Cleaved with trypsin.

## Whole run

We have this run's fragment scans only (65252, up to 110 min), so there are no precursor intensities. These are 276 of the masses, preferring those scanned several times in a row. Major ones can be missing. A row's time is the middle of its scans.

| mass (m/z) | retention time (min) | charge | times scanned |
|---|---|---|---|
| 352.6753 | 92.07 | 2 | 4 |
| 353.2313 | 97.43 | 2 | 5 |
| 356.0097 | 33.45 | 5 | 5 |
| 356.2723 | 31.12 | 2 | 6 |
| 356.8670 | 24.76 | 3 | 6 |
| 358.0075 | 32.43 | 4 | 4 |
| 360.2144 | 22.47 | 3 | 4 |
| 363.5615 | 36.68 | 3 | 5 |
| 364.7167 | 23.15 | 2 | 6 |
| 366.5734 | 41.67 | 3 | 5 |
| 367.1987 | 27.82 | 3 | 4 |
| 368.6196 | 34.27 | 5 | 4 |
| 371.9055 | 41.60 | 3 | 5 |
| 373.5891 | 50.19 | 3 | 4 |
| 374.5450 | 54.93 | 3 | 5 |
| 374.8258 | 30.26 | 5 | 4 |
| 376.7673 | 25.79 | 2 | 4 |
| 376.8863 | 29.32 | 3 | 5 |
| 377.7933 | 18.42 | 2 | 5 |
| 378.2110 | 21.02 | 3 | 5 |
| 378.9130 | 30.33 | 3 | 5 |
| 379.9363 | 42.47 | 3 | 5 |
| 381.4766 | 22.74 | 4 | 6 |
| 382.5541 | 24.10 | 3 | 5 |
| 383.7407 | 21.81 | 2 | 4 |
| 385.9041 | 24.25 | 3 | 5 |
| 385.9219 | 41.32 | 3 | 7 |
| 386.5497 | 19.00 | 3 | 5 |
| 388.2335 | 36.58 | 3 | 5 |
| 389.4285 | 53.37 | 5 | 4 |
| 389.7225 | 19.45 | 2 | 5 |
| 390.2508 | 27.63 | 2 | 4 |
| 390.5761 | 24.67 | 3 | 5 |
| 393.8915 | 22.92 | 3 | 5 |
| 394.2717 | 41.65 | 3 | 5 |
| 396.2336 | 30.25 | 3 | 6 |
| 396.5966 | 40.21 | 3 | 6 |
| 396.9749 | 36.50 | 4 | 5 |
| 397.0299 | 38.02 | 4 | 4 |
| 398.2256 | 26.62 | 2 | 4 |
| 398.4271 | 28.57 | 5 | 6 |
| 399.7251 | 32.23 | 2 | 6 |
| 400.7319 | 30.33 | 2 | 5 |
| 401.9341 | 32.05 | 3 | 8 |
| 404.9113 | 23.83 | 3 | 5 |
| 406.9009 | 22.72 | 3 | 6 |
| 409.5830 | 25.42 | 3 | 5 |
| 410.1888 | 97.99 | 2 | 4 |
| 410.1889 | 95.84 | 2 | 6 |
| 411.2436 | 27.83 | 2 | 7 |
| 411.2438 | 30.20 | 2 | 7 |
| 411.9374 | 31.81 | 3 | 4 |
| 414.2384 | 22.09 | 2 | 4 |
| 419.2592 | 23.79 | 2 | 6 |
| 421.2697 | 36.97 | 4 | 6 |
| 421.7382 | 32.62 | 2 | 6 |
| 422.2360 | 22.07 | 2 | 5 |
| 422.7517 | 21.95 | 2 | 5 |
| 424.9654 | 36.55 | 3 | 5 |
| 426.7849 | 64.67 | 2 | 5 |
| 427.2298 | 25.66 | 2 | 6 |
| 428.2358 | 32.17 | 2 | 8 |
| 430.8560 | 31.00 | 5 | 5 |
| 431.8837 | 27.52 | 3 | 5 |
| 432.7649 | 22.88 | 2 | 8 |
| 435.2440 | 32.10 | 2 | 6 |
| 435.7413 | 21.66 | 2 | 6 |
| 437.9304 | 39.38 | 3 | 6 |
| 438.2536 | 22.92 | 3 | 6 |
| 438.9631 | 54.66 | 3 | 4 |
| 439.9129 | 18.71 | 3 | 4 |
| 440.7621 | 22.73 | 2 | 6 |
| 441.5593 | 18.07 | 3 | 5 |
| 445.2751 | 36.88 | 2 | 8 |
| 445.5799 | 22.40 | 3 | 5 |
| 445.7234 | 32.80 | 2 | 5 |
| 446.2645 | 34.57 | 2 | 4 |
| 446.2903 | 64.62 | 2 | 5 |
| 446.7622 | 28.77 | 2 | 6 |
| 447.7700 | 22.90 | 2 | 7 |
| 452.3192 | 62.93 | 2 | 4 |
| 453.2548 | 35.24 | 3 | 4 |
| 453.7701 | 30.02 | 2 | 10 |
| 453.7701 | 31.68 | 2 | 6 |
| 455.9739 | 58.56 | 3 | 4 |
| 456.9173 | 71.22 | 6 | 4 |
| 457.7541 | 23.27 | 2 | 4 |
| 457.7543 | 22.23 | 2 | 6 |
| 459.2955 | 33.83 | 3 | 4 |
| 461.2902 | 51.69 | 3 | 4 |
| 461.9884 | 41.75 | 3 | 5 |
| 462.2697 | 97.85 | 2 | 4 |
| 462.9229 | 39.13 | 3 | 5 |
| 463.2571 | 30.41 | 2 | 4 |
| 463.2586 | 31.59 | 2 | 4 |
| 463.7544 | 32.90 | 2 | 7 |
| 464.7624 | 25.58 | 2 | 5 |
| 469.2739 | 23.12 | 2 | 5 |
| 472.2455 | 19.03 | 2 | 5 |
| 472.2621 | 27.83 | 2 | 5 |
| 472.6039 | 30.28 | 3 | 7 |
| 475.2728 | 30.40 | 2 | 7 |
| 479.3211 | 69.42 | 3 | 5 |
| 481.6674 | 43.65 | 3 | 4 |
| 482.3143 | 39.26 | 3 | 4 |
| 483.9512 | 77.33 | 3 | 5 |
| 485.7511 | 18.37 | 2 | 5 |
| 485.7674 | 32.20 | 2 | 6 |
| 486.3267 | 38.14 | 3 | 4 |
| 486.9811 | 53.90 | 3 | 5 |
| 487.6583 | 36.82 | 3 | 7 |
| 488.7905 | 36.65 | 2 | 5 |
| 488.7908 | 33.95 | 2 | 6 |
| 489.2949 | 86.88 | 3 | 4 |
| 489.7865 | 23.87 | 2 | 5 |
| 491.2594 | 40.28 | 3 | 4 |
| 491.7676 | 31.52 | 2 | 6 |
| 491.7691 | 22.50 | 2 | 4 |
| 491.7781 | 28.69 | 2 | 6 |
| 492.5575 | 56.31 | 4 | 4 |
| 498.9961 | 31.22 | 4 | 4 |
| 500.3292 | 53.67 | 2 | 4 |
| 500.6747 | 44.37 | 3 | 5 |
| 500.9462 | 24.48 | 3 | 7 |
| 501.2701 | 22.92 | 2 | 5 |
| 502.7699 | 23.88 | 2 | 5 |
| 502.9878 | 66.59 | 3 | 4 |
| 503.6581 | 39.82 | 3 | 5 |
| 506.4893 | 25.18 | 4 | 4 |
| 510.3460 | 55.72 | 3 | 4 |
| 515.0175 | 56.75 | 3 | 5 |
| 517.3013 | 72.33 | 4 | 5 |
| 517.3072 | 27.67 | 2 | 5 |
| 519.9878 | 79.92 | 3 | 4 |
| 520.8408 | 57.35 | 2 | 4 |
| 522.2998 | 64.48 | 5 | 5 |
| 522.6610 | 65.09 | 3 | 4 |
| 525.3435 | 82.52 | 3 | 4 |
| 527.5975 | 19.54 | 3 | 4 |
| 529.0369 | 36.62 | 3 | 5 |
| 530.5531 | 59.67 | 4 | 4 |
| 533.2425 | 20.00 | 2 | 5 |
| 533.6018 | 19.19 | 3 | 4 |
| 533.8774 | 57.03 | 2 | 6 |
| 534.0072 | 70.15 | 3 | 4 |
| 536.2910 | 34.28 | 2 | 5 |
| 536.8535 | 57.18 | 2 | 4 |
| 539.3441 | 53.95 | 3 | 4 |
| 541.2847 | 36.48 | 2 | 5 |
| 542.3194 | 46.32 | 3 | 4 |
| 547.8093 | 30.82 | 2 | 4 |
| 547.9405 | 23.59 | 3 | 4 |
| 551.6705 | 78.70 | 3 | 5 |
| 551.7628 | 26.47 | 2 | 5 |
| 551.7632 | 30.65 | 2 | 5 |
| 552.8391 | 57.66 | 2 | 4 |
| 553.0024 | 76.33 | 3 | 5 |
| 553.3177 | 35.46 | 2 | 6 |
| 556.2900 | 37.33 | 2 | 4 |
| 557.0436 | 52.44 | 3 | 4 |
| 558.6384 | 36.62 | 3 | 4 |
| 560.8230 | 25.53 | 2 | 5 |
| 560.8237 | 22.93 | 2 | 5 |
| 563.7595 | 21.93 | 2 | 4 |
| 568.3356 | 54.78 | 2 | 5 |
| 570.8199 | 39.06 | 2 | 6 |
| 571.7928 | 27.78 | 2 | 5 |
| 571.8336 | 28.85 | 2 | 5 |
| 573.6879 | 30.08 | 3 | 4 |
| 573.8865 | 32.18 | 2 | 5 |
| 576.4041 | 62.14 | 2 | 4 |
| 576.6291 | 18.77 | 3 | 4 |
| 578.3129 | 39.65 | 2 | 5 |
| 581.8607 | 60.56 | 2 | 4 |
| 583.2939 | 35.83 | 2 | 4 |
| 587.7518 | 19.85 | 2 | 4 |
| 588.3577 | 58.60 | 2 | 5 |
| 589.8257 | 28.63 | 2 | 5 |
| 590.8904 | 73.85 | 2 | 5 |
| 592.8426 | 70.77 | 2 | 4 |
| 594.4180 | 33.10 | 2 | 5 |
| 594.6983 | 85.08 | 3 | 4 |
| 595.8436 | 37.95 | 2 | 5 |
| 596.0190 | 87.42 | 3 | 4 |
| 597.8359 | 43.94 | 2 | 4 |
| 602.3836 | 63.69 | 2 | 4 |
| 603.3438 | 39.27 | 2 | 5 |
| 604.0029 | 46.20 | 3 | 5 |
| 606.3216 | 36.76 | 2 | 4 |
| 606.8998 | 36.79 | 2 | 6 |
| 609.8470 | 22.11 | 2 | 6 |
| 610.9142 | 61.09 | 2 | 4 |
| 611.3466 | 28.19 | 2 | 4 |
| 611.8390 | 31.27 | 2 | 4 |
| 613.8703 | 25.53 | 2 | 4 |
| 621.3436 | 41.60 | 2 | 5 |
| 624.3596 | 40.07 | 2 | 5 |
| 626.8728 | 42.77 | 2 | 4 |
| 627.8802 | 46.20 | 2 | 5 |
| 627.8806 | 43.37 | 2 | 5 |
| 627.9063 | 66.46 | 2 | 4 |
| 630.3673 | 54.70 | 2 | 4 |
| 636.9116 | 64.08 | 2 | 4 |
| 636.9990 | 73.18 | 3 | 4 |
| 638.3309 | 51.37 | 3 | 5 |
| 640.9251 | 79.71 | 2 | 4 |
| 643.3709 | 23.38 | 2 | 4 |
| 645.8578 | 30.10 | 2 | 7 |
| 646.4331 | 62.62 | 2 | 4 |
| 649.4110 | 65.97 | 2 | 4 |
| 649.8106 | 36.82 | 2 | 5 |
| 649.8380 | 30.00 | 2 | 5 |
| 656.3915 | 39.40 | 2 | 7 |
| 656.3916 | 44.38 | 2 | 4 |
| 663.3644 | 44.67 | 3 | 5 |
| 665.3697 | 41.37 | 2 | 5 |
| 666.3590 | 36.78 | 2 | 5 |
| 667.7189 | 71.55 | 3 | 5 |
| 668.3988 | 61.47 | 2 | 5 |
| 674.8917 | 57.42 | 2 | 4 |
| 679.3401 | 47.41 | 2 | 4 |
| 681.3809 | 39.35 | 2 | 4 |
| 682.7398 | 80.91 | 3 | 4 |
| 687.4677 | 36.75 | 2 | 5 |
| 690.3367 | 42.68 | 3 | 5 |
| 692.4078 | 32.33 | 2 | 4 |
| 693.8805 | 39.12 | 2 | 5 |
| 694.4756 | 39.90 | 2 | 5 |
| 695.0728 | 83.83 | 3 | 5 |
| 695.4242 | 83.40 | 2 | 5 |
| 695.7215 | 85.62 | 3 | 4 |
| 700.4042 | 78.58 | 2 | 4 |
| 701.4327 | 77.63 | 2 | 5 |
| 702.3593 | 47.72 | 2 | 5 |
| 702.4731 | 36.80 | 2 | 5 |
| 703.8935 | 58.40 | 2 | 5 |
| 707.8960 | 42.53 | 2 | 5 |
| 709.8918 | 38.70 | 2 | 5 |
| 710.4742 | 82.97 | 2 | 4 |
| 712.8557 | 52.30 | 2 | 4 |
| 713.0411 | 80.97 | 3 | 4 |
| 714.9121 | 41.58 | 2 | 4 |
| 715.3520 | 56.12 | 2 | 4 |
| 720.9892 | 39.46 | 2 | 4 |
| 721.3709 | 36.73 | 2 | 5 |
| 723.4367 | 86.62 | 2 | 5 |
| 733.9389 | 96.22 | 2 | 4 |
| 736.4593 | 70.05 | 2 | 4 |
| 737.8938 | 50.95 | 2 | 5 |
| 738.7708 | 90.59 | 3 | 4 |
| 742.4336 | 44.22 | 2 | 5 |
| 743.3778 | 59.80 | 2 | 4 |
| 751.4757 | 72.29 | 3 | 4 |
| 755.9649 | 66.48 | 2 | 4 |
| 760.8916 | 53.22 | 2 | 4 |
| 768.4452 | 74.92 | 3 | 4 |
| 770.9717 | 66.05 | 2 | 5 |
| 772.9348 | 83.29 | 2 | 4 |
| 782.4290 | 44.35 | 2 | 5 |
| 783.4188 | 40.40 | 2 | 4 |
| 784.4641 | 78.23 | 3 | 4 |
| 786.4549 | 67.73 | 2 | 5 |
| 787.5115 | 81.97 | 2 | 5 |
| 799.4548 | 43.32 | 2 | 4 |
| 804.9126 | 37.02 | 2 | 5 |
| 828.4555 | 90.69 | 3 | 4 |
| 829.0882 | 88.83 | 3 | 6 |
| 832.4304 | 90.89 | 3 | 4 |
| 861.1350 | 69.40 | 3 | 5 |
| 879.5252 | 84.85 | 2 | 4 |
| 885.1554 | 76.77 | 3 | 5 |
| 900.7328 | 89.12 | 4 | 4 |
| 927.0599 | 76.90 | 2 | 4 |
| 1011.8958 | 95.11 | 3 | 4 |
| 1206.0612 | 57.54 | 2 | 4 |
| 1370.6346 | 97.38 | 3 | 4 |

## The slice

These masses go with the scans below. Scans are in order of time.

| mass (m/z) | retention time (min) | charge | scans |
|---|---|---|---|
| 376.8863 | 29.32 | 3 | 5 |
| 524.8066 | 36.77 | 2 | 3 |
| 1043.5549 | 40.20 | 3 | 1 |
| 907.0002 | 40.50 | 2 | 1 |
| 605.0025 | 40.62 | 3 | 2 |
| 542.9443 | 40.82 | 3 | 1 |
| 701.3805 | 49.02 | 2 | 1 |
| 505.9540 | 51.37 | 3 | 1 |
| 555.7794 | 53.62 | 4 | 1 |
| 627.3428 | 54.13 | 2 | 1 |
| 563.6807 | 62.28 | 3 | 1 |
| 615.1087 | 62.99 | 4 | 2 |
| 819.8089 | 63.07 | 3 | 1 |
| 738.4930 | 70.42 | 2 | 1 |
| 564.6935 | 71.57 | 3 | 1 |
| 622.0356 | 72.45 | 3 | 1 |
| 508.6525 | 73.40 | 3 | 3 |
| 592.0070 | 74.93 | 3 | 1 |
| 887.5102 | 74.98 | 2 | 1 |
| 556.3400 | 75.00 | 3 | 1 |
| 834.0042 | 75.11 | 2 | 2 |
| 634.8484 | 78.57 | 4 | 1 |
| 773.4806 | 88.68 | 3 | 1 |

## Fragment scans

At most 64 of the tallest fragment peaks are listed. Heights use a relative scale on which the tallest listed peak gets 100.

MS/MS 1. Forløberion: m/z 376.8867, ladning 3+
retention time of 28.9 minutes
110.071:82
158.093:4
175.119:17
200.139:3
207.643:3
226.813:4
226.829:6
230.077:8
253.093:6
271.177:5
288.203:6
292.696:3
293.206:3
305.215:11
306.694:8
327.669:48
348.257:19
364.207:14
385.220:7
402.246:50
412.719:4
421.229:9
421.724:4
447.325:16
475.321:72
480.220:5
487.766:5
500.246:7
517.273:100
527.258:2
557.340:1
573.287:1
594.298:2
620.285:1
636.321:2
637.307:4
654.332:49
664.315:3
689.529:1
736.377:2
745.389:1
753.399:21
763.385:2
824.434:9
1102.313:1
Peptide: (tmtpro)-AVHDNLR
Chance of being right: 0.99
Competing matches: none
Assignments:
175.12  y1
288.20  y2
402.25  y3
517.27  y4
654.33  y5
327.67  y5(2+)
753.40  y6
475.32  b2
306.69  b3(2+)
364.21  b4(2+)
421.23  b5(2+)
158.09  y1-17
271.18  y2-17
385.22  y3-17
500.25  y4-17
636.32  y5-18
637.31  y5-17
736.38  y6-17
412.72  b5-17(2+)
348.26  a1
447.33  a2
230.08  int DN
253.09  int HD
480.22  int HDNL
110.07  imm(H)
305.22  intact tag

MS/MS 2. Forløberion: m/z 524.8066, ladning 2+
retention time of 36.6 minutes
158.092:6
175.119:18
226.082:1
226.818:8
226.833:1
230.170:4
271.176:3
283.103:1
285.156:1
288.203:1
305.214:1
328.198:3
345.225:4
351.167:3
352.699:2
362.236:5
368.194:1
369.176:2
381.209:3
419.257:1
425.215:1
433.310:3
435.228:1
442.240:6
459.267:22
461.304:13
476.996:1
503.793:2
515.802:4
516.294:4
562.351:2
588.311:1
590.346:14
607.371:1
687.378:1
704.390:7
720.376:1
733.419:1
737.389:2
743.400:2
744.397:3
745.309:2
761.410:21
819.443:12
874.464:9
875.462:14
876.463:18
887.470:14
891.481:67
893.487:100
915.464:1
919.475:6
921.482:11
Peptide: (tmtpro)-GVENGLR
Chance of being right: 0.99
Competing matches: none
Assignments:
175.12  y1
288.20  y2
345.23  y3
459.27  y4
588.31  y5
687.38  y6
362.24  b1
461.30  b2
590.35  b3
704.39  b4
761.41  b5
158.09  y1-17
271.18  y2-17
328.20  y3-17
442.24  y4-17
743.40  b5-18
433.31  a2
562.35  a3
733.42  a5
515.80  parent-18(2+)
516.29  parent-17(2+)
285.16  int NGL
305.21  intact tag

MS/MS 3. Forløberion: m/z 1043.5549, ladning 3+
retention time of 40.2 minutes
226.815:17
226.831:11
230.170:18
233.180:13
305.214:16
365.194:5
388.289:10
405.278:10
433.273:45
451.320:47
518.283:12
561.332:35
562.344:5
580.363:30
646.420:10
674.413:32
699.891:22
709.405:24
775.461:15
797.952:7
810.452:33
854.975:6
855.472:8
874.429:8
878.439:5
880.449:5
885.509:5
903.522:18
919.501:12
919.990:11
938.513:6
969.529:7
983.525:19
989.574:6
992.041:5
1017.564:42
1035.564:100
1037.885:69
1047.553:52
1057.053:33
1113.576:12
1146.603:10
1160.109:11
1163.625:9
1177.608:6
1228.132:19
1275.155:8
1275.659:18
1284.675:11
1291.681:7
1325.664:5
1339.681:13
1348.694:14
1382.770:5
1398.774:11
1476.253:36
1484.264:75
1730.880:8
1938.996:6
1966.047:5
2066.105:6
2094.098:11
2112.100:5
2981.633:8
Peptide: (tmtpro)-QQITQNPQRPVNEQQPQTEEK(tmtpro)
Chance of being right: 0.99
Competing matches: none
Assignments:
451.32  y1
580.36  y2
709.41  y3
810.45  y4
938.51  y5
1035.56  y6
518.28  y6(2+)
1163.63  y7
1291.68  y8
1730.88  y12
2112.10  y15
1113.58  y16(2+)
1177.61  y17(2+)
1228.13  y18(2+)
1284.68  y19(2+)
1348.69  y20(2+)
433.27  b1
561.33  b2
674.41  b3
775.46  b4
903.52  b5
1017.56  b6
1398.77  b9
699.89  b9(2+)
797.95  b11(2+)
854.98  b12(2+)
919.50  b13(2+)
1966.05  b14
983.53  b14(2+)
2094.10  b15
1047.55  b15(2+)
1160.11  b17(2+)
1275.16  b19(2+)
1339.68  b20(2+)
1146.60  y7-17
1275.66  y19-18(2+)
885.51  b5-18
405.28  a1
646.42  a3
989.57  a6
2066.11  a15
1037.89  parent-17(3+)
305.21  intact tag
855.47  b12(2+) isotope

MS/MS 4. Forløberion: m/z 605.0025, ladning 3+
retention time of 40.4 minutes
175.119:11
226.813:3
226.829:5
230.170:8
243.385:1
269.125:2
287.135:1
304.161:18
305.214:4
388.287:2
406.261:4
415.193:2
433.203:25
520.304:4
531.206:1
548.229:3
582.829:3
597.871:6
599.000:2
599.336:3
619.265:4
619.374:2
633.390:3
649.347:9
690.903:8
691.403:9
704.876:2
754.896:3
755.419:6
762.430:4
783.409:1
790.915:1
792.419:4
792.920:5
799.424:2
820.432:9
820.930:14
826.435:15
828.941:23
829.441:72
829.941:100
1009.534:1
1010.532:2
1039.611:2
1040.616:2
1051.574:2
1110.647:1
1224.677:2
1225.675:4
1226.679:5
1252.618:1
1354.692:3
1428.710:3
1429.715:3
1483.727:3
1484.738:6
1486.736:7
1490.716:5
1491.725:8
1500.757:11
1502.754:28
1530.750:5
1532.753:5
Peptide: (tmtpro)-TNELK(tmtpro)ADEER
Chance of being right: 0.99
Competing matches: none
Assignments:
175.12  y1
304.16  y2
433.20  y3
548.23  y4
619.27  y5
1051.57  y6
582.83  y7(2+)
406.26  b1
520.30  b2
649.35  b3
762.43  b4
597.87  b5(2+)
633.39  b6(2+)
690.90  b7(2+)
755.42  b8(2+)
287.14  y2-17
415.19  y3-18
531.21  y4-17
599.00  parent-18(3+)
619.37  int K(tmtpro)AD
305.21  intact tag
599.34  parent-18(3+) isotope
691.40  b7(2+) isotope

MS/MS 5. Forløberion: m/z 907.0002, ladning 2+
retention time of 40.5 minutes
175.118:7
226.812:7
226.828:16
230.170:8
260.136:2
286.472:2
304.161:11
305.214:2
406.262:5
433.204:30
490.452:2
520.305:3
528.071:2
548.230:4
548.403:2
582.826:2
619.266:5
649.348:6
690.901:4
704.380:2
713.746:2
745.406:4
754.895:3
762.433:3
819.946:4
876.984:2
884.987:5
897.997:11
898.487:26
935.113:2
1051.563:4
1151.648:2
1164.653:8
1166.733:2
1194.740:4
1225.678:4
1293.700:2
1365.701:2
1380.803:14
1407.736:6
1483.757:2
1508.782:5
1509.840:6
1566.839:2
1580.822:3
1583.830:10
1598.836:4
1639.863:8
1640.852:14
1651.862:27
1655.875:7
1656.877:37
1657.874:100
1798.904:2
The same neutral mass as scan 4, in a different charge state and at about the same time. The peaks in common include that scan's b7(2+), y1, y2, y3, y4, y5, y6 and y7(2+).
Peptide: (tmtpro)-TNELK(tmtpro)ADEER
Chance of being right: 0.99
Competing matches: none
Assignments:
175.12  y1
304.16  y2
433.20  y3
548.23  y4
619.27  y5
1051.56  y6
1164.65  y7
582.83  y7(2+)
1293.70  y8
1407.74  y9
704.38  y9(2+)
406.26  b1
520.31  b2
649.35  b3
762.43  b4
1194.74  b5
1380.80  b7
690.90  b7(2+)
1509.84  b8
819.95  b9(2+)
745.41  b4-17
1166.73  a5
898.00  parent-18(2+)
898.49  parent-17(2+)
305.21  intact tag

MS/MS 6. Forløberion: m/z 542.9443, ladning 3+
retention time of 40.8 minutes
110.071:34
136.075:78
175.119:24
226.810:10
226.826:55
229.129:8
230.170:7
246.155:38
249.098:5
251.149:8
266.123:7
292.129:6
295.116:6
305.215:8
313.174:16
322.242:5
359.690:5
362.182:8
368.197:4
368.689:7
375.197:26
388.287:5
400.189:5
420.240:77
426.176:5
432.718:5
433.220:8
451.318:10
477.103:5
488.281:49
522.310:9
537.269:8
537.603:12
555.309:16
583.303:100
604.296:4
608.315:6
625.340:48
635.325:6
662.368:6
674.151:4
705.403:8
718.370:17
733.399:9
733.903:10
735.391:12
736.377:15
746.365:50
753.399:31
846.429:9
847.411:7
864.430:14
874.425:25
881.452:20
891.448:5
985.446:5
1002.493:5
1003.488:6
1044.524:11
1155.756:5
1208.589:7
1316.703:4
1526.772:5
Peptide: (tmtpro)-DYYQQHLEAR
Chance of being right: 0.99
Competing matches: none
Assignments:
175.12  y1
246.16  y2
375.20  y3
488.28  y4
625.34  y5
313.17  y5(2+)
753.40  y6
881.45  y7
1044.52  y8
604.30  y9(2+)
420.24  b1
583.30  b2
746.37  b3
874.43  b4
229.13  y2-17
608.32  y5-17
735.39  y6-18
736.38  y6-17
368.20  y6-18(2+)
368.69  y6-17(2+)
864.43  y7-17
432.72  y7-17(2+)
555.31  a2
718.37  a3
846.43  a4
537.27  parent-17(3+)
251.15  int HL
266.12  int QH
292.13  int YQ
110.07  imm(H)
136.08  imm(Y)
305.22  intact tag
537.60  parent-17(3+) isotope

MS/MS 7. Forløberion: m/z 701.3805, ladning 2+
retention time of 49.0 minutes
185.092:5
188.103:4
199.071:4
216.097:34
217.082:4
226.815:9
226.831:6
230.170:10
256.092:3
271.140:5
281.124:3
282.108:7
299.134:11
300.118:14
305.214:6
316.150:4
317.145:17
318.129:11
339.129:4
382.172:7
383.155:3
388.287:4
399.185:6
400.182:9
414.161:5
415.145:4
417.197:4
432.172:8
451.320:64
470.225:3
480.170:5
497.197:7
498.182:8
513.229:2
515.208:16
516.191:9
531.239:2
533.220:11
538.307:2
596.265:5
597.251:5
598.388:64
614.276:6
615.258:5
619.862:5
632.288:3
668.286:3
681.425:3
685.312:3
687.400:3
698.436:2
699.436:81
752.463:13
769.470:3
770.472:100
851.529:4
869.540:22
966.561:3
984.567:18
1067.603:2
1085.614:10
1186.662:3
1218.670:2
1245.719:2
Peptide: TNTTDVATFK(tmtpro)
Chance of being right: 0.99
Competing matches: none
Assignments:
451.32  y1
598.39  y2
699.44  y3
770.47  y4
869.54  y5
984.57  y6
1085.61  y7
1186.66  y8
216.10  b2
317.15  b3
533.22  b5
632.29  b6
681.43  y3-18
752.46  y4-18
851.53  y5-18
966.56  y6-18
1067.60  y7-18
199.07  b2-17
299.13  b3-18
300.12  b3-17
400.18  b4-18
515.21  b5-18
516.19  b5-17
614.28  b6-18
615.26  b6-17
685.31  b7-18
188.10  a2
217.08  int TD
316.15  int TDV
318.13  int TTD
417.20  int TTDV
432.17  int NTTD
305.21  intact tag

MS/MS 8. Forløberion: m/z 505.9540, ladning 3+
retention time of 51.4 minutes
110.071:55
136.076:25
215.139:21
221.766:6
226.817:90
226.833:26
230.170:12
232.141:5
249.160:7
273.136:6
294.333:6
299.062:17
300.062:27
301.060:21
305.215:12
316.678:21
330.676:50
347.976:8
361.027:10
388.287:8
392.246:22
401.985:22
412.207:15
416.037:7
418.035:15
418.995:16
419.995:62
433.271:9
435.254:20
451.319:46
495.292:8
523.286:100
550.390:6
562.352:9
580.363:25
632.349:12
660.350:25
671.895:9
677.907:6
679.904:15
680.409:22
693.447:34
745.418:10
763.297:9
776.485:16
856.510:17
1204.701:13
Peptide: (tmtpro)-SMHYLEK(tmtpro)
Chance of being right: 0.99
Competing matches: none
Assignments:
451.32  y1
580.36  y2
693.45  y3
856.51  y4
392.25  b1
523.29  b2
660.35  b3
330.68  b3(2+)
412.21  b4(2+)
562.35  y2-18
495.29  a2
632.35  a3
110.07  imm(H)
136.08  imm(Y)
305.22  intact tag

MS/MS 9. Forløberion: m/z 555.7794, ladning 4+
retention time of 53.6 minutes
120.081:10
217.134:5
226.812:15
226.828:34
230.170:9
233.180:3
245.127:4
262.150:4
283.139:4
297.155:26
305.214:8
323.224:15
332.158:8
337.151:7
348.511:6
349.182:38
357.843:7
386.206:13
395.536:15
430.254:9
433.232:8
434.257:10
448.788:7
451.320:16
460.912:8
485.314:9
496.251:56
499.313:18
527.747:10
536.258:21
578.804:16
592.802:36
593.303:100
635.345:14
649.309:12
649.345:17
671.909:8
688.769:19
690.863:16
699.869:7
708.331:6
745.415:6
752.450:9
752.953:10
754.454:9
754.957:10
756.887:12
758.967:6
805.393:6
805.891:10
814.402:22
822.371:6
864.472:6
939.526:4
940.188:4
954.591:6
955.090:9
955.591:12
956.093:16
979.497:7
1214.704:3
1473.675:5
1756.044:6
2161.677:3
Peptide: (tmtpro)-DN(deam)NHRELLTNDPFSSR
Chance of being right: 0.50
Competing matches: (tmtpro)-DNN(deam)HRELLTNDPFSSR - 0.45
Assignments under the best match:
262.15  y2
349.18  y3
496.25  y4
593.30  y5
297.16  y5(2+)
708.33  y6
822.37  y7
649.31  b3
536.26  b6(2+)
357.84  b6(3+)
592.80  b7(2+)
395.54  b7(3+)
649.35  b8(2+)
433.23  b8(3+)
699.87  b9(2+)
756.89  b10(2+)
814.40  b11(2+)
245.13  y2-17
332.16  y3-17
527.75  b6-17(2+)
690.86  b9-18(2+)
805.39  b11-18(2+)
805.89  b11-17(2+)
120.08  imm(F)
305.21  intact tag

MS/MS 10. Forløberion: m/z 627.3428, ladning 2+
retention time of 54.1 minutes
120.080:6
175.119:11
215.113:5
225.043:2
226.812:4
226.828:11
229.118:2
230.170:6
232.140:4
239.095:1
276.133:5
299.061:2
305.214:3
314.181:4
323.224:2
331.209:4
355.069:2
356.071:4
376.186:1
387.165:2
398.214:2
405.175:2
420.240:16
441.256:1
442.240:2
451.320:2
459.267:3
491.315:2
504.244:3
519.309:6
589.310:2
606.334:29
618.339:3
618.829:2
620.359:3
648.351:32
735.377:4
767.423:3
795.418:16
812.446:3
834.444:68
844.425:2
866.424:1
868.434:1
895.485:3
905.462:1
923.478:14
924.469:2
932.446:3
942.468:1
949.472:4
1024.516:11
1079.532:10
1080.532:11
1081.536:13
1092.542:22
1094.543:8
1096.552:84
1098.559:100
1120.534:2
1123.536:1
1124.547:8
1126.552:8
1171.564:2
Peptide: (tmtpro)-DVEFQVGR
Chance of being right: 0.99
Competing matches: none
Assignments:
175.12  y1
232.14  y2
331.21  y3
459.27  y4
606.33  y5
735.38  y6
834.44  y7
420.24  b1
519.31  b2
648.35  b3
795.42  b4
923.48  b5
215.11  y2-17
314.18  y3-17
441.26  y4-18
442.24  y4-17
589.31  y5-17
905.46  b5-18
491.32  a2
620.36  a3
767.42  a4
895.49  a5
618.34  parent-18(2+)
618.83  parent-17(2+)
376.19  int VEF
387.17  int EFQ-18
405.18  int EFQ
504.24  int VEFQ
120.08  imm(F)
305.21  intact tag

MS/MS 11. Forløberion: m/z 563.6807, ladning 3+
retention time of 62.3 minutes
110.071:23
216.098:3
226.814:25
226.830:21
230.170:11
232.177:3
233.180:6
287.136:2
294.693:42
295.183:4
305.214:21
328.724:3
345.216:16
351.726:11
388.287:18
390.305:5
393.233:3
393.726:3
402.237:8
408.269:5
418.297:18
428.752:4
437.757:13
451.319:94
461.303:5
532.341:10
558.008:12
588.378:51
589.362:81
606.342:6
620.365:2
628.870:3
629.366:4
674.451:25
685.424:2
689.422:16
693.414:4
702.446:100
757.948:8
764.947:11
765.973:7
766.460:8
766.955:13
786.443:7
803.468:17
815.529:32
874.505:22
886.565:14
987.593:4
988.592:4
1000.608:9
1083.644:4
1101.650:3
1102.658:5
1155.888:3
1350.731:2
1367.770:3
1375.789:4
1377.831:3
Peptide: (tmtpro)-LNGLIANTHK(tmtpro)
Chance of being right: 0.99
Competing matches: none
Assignments:
451.32  y1
588.38  y2
294.69  y2(2+)
689.42  y3
345.22  y3(2+)
803.47  y4
402.24  y4(2+)
874.51  y5
437.76  y5(2+)
987.59  y6
418.30  b1
532.34  b2
589.36  b3
702.45  b4
815.53  b5
886.57  b6
1000.61  b7
1101.65  b8
786.44  y4-17
393.23  y4-18(2+)
393.73  y4-17(2+)
428.75  y5-18(2+)
685.42  b4-17
1083.64  b8-18
390.31  a1
674.45  a4
558.01  parent-17(3+)
216.10  int NT
287.14  int ANT
110.07  imm(H)
305.21  intact tag
988.59  y6 isotope

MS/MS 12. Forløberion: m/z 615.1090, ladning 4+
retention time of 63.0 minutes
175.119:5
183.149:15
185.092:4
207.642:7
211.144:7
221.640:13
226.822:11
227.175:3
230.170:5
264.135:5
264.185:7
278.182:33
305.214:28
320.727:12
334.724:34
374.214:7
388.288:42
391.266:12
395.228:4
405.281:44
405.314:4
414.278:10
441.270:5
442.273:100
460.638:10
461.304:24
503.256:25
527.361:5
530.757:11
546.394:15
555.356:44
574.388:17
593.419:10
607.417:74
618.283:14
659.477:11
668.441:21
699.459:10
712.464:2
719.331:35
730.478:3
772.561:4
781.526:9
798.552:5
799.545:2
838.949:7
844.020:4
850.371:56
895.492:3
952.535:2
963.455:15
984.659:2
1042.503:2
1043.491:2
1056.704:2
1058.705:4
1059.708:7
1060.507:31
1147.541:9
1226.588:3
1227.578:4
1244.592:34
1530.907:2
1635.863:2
Peptide: (tmtpro)-HILLK(tmtpro)PSPIMTDEQAR
Chance of being right: 0.99
Competing matches: none
Assignments:
175.12  y1
374.21  y3
503.26  y4
618.28  y5
719.33  y6
850.37  y7
963.46  y8
1060.51  y9
530.76  y9(2+)
1147.54  y10
1244.59  y11
838.95  y12(2+)
895.49  y13(2+)
442.27  b1
221.64  b1(2+)
555.36  b2
278.18  b2(2+)
668.44  b3
334.72  b3(2+)
781.53  b4
391.27  b4(2+)
607.42  b5(2+)
405.28  b5(3+)
699.46  b7(2+)
1042.50  y9-18
1226.59  y11-18
414.28  a1
527.36  a2
183.15  int PI-28
185.09  int PS
211.14  int PI
227.18  int IL
395.23  int PSPI
546.39  int LK(tmtpro)
659.48  int LLK(tmtpro)
730.48  int LK(tmtpro)PS
772.56  int ILLK(tmtpro)
305.21  intact tag

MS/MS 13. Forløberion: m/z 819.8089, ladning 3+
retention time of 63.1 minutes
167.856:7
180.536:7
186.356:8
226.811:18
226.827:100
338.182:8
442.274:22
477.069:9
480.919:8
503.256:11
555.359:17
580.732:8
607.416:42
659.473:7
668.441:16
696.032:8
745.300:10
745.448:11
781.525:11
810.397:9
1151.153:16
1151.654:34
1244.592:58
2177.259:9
The same neutral mass as scan 12, in a different charge state and at about the same time. Shared peaks include scan 12's b1, b2, b3, b4, b5(2+), y4 and y11.
Peptide: (tmtpro)-HILLK(tmtpro)PSPIMTDEQAR
Chance of being right: 0.90
Competing matches: none
Assignments:
503.26  y4
1244.59  y11
442.27  b1
555.36  b2
668.44  b3
781.53  b4
607.42  b5(2+)
659.47  int LLK(tmtpro)

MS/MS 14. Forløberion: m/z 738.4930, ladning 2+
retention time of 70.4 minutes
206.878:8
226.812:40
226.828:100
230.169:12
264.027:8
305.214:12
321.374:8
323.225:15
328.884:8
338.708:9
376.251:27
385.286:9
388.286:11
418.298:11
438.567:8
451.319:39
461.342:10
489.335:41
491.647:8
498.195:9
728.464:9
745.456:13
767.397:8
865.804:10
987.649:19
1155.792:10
Peptide: (tmtpro)-ALPAAVVVK(tmtpro)
Chance of being right: 0.60
Competing matches: none
Assignments:
451.32  y1
987.65  y7
376.25  b1
489.34  b2
728.46  b5
461.34  a2
305.21  intact tag

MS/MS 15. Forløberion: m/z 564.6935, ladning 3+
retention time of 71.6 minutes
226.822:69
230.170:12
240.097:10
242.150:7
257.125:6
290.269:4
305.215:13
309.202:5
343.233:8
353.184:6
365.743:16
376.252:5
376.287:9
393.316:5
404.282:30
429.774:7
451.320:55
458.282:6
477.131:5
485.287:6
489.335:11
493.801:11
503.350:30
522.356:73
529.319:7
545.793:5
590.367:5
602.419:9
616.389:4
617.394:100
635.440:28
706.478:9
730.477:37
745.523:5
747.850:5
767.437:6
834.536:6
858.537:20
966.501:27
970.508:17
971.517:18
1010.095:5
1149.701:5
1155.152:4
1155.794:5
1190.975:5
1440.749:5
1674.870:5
Peptide: (tmtpro)-VVNLQQAIAK(tmtpro)
Chance of being right: 0.99
Competing matches: none
Assignments:
451.32  y1
522.36  y2
635.44  y3
706.48  y4
834.54  y5
404.28  b1
503.35  b2
617.39  b3
730.48  b4
858.54  b5
376.29  a1
242.15  int LQ
257.13  int QQ
305.22  intact tag

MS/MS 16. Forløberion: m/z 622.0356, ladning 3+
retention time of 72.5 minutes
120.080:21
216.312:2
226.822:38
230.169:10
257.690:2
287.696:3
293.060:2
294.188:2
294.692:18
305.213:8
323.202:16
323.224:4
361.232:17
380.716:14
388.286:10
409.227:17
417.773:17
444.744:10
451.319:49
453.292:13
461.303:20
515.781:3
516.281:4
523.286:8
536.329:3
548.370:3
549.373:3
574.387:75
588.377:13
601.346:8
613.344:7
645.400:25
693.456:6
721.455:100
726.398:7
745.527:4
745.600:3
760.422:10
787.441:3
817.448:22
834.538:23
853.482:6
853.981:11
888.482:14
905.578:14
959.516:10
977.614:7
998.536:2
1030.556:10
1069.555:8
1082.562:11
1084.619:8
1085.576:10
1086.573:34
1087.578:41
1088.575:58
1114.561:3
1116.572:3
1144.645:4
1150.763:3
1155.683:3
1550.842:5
Peptide: (tmtpro)-GVLFIAAAGN(deam)GHK(tmtpro)
Chance of being right: 0.99
Competing matches: none
Assignments:
451.32  y1
588.38  y2
294.69  y2(2+)
645.40  y3
323.20  y3(2+)
760.42  y4
380.72  y4(2+)
817.45  y5
409.23  y5(2+)
888.48  y6
444.74  y6(2+)
959.52  y7
1030.56  y8
515.78  y8(2+)
461.30  b2
574.39  b3
721.46  b4
834.54  b5
905.58  b6
693.46  a4
120.08  imm(F)
305.21  intact tag

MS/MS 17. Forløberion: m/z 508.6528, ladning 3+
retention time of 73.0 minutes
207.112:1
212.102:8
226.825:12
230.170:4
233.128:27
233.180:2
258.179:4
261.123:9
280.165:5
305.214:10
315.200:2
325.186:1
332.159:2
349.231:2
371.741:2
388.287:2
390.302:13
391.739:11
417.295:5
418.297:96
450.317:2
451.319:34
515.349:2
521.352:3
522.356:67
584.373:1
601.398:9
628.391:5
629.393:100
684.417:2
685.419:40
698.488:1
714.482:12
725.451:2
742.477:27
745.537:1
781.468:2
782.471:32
Peptide: (tmtpro)-LPNLPYAK(tmtpro)
Chance of being right: 0.99
Competing matches: none
Assignments:
451.32  y1
522.36  y2
685.42  y3
782.47  y4
391.74  y4(2+)
418.30  b1
515.35  b2
629.39  b3
742.48  b4
725.45  b4-17
390.30  a1
601.40  a3
714.48  a4
212.10  int PN
233.13  int PY-28
261.12  int PY
325.19  int PNL
332.16  int PYA
305.21  intact tag

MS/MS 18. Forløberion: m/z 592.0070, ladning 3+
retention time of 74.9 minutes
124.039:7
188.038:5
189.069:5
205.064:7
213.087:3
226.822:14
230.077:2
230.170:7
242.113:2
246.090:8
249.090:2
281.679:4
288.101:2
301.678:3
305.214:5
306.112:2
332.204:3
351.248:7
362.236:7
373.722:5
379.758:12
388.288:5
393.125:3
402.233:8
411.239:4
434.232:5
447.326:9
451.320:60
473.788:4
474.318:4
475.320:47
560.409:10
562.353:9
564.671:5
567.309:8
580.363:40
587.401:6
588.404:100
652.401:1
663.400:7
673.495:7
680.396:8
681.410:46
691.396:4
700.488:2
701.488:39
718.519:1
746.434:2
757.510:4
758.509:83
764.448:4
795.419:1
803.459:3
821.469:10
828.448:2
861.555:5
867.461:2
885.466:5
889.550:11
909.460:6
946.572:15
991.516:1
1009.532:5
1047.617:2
Peptide: (tmtpro)-GLLIGMGM(ox)TEK(tmtpro)
Chance of being right: 0.99
Competing matches: none
Assignments:
451.32  y1
580.36  y2
681.41  y3
828.45  y4
885.47  y5
362.24  b1
475.32  b2
588.40  b3
701.49  b4
758.51  b5
889.55  b6
946.57  b7
562.35  y2-18
281.68  y2-18(2+)
663.40  y3-18
332.20  y3-18(2+)
764.45  y4-64
821.47  y5-64
867.46  y5-18
434.23  y5-18(2+)
1009.53  y7-64
447.33  a2
560.41  a3
673.50  a4
861.56  a6
189.07  int GM
205.06  int GM(ox)
246.09  int GMG
249.09  int M(ox)T
288.10  int GM(ox)T-18
306.11  int GM(ox)T
393.13  int GMGM(ox)
305.21  intact tag

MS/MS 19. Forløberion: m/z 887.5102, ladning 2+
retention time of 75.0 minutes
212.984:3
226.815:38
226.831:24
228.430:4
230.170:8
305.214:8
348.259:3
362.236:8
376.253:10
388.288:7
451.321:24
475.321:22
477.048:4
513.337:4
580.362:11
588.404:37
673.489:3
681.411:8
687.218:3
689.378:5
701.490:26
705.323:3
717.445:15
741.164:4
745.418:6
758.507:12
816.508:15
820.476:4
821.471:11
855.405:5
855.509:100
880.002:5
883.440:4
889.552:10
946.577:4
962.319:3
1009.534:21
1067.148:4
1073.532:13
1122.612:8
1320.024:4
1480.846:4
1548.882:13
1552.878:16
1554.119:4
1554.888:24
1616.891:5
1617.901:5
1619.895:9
Same neutral mass as scan 18, at another charge and at about the same time. The peaks in common include that scan's b3, b4, b5, b6, b7, y1, y2 and y3.
Peptide: (tmtpro)-GLLIGMGM(ox)TEK(tmtpro)
Chance of being right: 0.99
Competing matches: none
Assignments:
451.32  y1
580.36  y2
681.41  y3
1073.53  y7
362.24  b1
475.32  b2
588.40  b3
701.49  b4
758.51  b5
889.55  b6
946.58  b7
821.47  y5-64
1009.53  y7-64
1122.61  y8-64
673.49  a4
855.51  parent-64(2+)
305.21  intact tag

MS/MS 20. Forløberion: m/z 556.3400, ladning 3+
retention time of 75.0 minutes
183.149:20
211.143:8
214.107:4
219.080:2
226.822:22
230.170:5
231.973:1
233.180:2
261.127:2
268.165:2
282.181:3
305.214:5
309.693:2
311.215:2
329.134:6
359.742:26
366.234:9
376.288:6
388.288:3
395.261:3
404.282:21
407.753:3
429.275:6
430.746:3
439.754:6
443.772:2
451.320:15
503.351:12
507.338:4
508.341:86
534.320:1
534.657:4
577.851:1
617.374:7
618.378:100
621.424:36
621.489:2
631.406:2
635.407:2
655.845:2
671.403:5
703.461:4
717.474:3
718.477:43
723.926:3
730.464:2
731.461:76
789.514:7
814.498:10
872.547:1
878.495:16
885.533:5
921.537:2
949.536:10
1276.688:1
Peptide: (tmtpro)-VVDLM(ox)APLGK(tmtpro)
Chance of being right: 0.99
Competing matches: none
Assignments:
451.32  y1
508.34  y2
621.42  y3
311.22  y3(2+)
718.48  y4
359.74  y4(2+)
789.51  y5
395.26  y5(2+)
404.28  b1
503.35  b2
618.38  b3
731.46  b4
878.50  b5
949.54  b6
872.55  y6-64
814.50  b5-64
885.53  b6-64
376.29  a1
921.54  a6
183.15  int PL-28
211.14  int PL
219.08  int M(ox)A
261.13  int LM(ox)
268.17  int PLG
282.18  int APL
305.21  intact tag

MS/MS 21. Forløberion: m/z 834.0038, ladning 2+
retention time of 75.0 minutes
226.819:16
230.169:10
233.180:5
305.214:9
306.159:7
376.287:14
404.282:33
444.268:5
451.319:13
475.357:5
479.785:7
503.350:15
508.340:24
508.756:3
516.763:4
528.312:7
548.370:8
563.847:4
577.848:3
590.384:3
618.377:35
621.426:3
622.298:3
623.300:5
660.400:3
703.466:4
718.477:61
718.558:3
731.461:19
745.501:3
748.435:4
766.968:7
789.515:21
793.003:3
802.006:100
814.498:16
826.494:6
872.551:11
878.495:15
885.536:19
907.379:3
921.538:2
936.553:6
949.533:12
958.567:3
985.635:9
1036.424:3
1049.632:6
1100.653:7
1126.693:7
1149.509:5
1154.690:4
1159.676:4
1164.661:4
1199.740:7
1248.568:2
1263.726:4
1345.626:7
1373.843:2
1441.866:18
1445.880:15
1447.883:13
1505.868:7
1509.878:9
Same neutral mass as scan 20, in a different charge state and at about the same time. The peaks in common include that scan's b4, b5, b6, y1, y2, y3, y4 and y5.
Peptide: (tmtpro)-VVDLM(ox)APLGK(tmtpro)
Chance of being right: 0.99
Competing matches: none
Assignments:
451.32  y1
508.34  y2
621.43  y3
718.48  y4
789.52  y5
936.55  y6
1049.63  y7
1164.66  y8
1263.73  y9
404.28  b1
503.35  b2
618.38  b3
731.46  b4
878.50  b5
949.53  b6
1159.68  b8
872.55  y6-64
985.64  y7-64
814.50  b5-64
885.54  b6-64
376.29  a1
475.36  a2
590.38  a3
703.47  a4
921.54  a6
802.01  parent-64(2+)
305.21  intact tag

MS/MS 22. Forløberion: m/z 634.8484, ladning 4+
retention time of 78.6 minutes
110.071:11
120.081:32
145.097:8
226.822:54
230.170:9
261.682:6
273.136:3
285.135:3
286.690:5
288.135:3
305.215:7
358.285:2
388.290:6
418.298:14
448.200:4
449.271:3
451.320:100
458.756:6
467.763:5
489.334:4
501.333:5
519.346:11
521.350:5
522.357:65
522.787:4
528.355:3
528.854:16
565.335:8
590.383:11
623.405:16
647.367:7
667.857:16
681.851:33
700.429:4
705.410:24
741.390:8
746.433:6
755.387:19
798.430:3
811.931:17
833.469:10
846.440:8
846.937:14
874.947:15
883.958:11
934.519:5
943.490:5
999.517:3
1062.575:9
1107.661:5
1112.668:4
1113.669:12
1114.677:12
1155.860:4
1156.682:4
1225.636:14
Peptide: (tmtpro)-LTADQTQYHFLSGFTAK(tmtpro)
Chance of being right: 0.99
Competing matches: none
Assignments:
451.32  y1
522.36  y2
261.68  y2(2+)
623.41  y3
418.30  b1
519.35  b2
590.38  b3
705.41  b4
833.47  b5
934.52  b6
1062.58  b7
1225.64  b8
681.85  b9(2+)
755.39  b10(2+)
811.93  b11(2+)
883.96  b13(2+)
647.37  y9-18(2+)
501.33  b2-18
846.44  b12-18(2+)
846.94  b12-17(2+)
874.95  b13-18(2+)
285.14  int HF
448.20  int YHF
110.07  imm(H)
120.08  imm(F)
305.22  intact tag

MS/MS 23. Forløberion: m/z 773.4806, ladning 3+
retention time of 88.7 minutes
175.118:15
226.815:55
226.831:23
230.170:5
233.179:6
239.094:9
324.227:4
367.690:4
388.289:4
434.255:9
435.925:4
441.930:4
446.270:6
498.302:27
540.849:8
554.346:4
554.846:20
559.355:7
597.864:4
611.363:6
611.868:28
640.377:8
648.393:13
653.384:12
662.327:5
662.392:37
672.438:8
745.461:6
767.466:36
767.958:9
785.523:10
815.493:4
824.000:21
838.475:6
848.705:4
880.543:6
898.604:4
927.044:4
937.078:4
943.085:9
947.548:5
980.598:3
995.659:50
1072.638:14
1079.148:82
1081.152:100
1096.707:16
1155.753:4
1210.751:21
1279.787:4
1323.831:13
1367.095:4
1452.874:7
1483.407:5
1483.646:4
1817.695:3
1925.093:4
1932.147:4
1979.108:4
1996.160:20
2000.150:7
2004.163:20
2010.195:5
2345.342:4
Peptide: (tmtpro)-EK(tmtpro)EINTPILILSALR
Chance of being right: 0.99
Competing matches: none
Assignments:
175.12  y1
446.27  y4
559.36  y5
672.44  y6
785.52  y7
898.60  y8
995.66  y9
1096.71  y10
1210.75  y11
1323.83  y12
1452.87  y13
943.09  y14(2+)
434.26  b1
498.30  b3(2+)
554.85  b4(2+)
611.87  b5(2+)
662.39  b6(2+)
767.47  b8(2+)
824.00  b9(2+)
880.54  b10(2+)
937.08  b11(2+)
980.60  b12(2+)
653.38  b6-18(2+)
815.49  b9-17(2+)
324.23  int PIL

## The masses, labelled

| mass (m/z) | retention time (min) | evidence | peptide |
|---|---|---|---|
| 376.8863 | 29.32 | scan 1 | (tmtpro)-AVHDNLR |
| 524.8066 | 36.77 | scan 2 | (tmtpro)-GVENGLR |
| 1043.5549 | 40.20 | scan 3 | (tmtpro)-QQITQNPQRPVNEQQPQTEEK(tmtpro) |
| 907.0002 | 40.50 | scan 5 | (tmtpro)-TNELK(tmtpro)ADEER |
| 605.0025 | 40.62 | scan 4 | (tmtpro)-TNELK(tmtpro)ADEER |
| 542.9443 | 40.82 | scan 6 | (tmtpro)-DYYQQHLEAR |
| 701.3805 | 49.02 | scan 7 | TNTTDVATFK(tmtpro) |
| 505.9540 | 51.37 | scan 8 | (tmtpro)-SMHYLEK(tmtpro) |
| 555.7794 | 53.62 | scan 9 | (tmtpro)-DN(deam)NHRELLTNDPFSSR (site uncertain) |
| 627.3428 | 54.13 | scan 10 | (tmtpro)-DVEFQVGR |
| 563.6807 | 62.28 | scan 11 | (tmtpro)-LNGLIANTHK(tmtpro) |
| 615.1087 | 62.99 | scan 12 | (tmtpro)-HILLK(tmtpro)PSPIMTDEQAR |
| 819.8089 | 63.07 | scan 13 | (tmtpro)-HILLK(tmtpro)PSPIMTDEQAR |
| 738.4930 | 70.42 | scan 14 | (tmtpro)-ALPAAVVVK(tmtpro) (uncertain) |
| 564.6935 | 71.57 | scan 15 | (tmtpro)-VVNLQQAIAK(tmtpro) |
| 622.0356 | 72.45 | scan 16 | (tmtpro)-GVLFIAAAGN(deam)GHK(tmtpro) |
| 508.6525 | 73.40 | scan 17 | (tmtpro)-LPNLPYAK(tmtpro) |
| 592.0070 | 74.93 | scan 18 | (tmtpro)-GLLIGMGM(ox)TEK(tmtpro) |
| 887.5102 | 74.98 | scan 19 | (tmtpro)-GLLIGMGM(ox)TEK(tmtpro) |
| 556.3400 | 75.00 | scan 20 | (tmtpro)-VVDLM(ox)APLGK(tmtpro) |
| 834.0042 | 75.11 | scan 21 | (tmtpro)-VVDLM(ox)APLGK(tmtpro) |
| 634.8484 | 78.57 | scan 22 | (tmtpro)-LTADQTQYHFLSGFTAK(tmtpro) |
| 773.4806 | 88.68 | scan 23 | (tmtpro)-EK(tmtpro)EINTPILILSALR |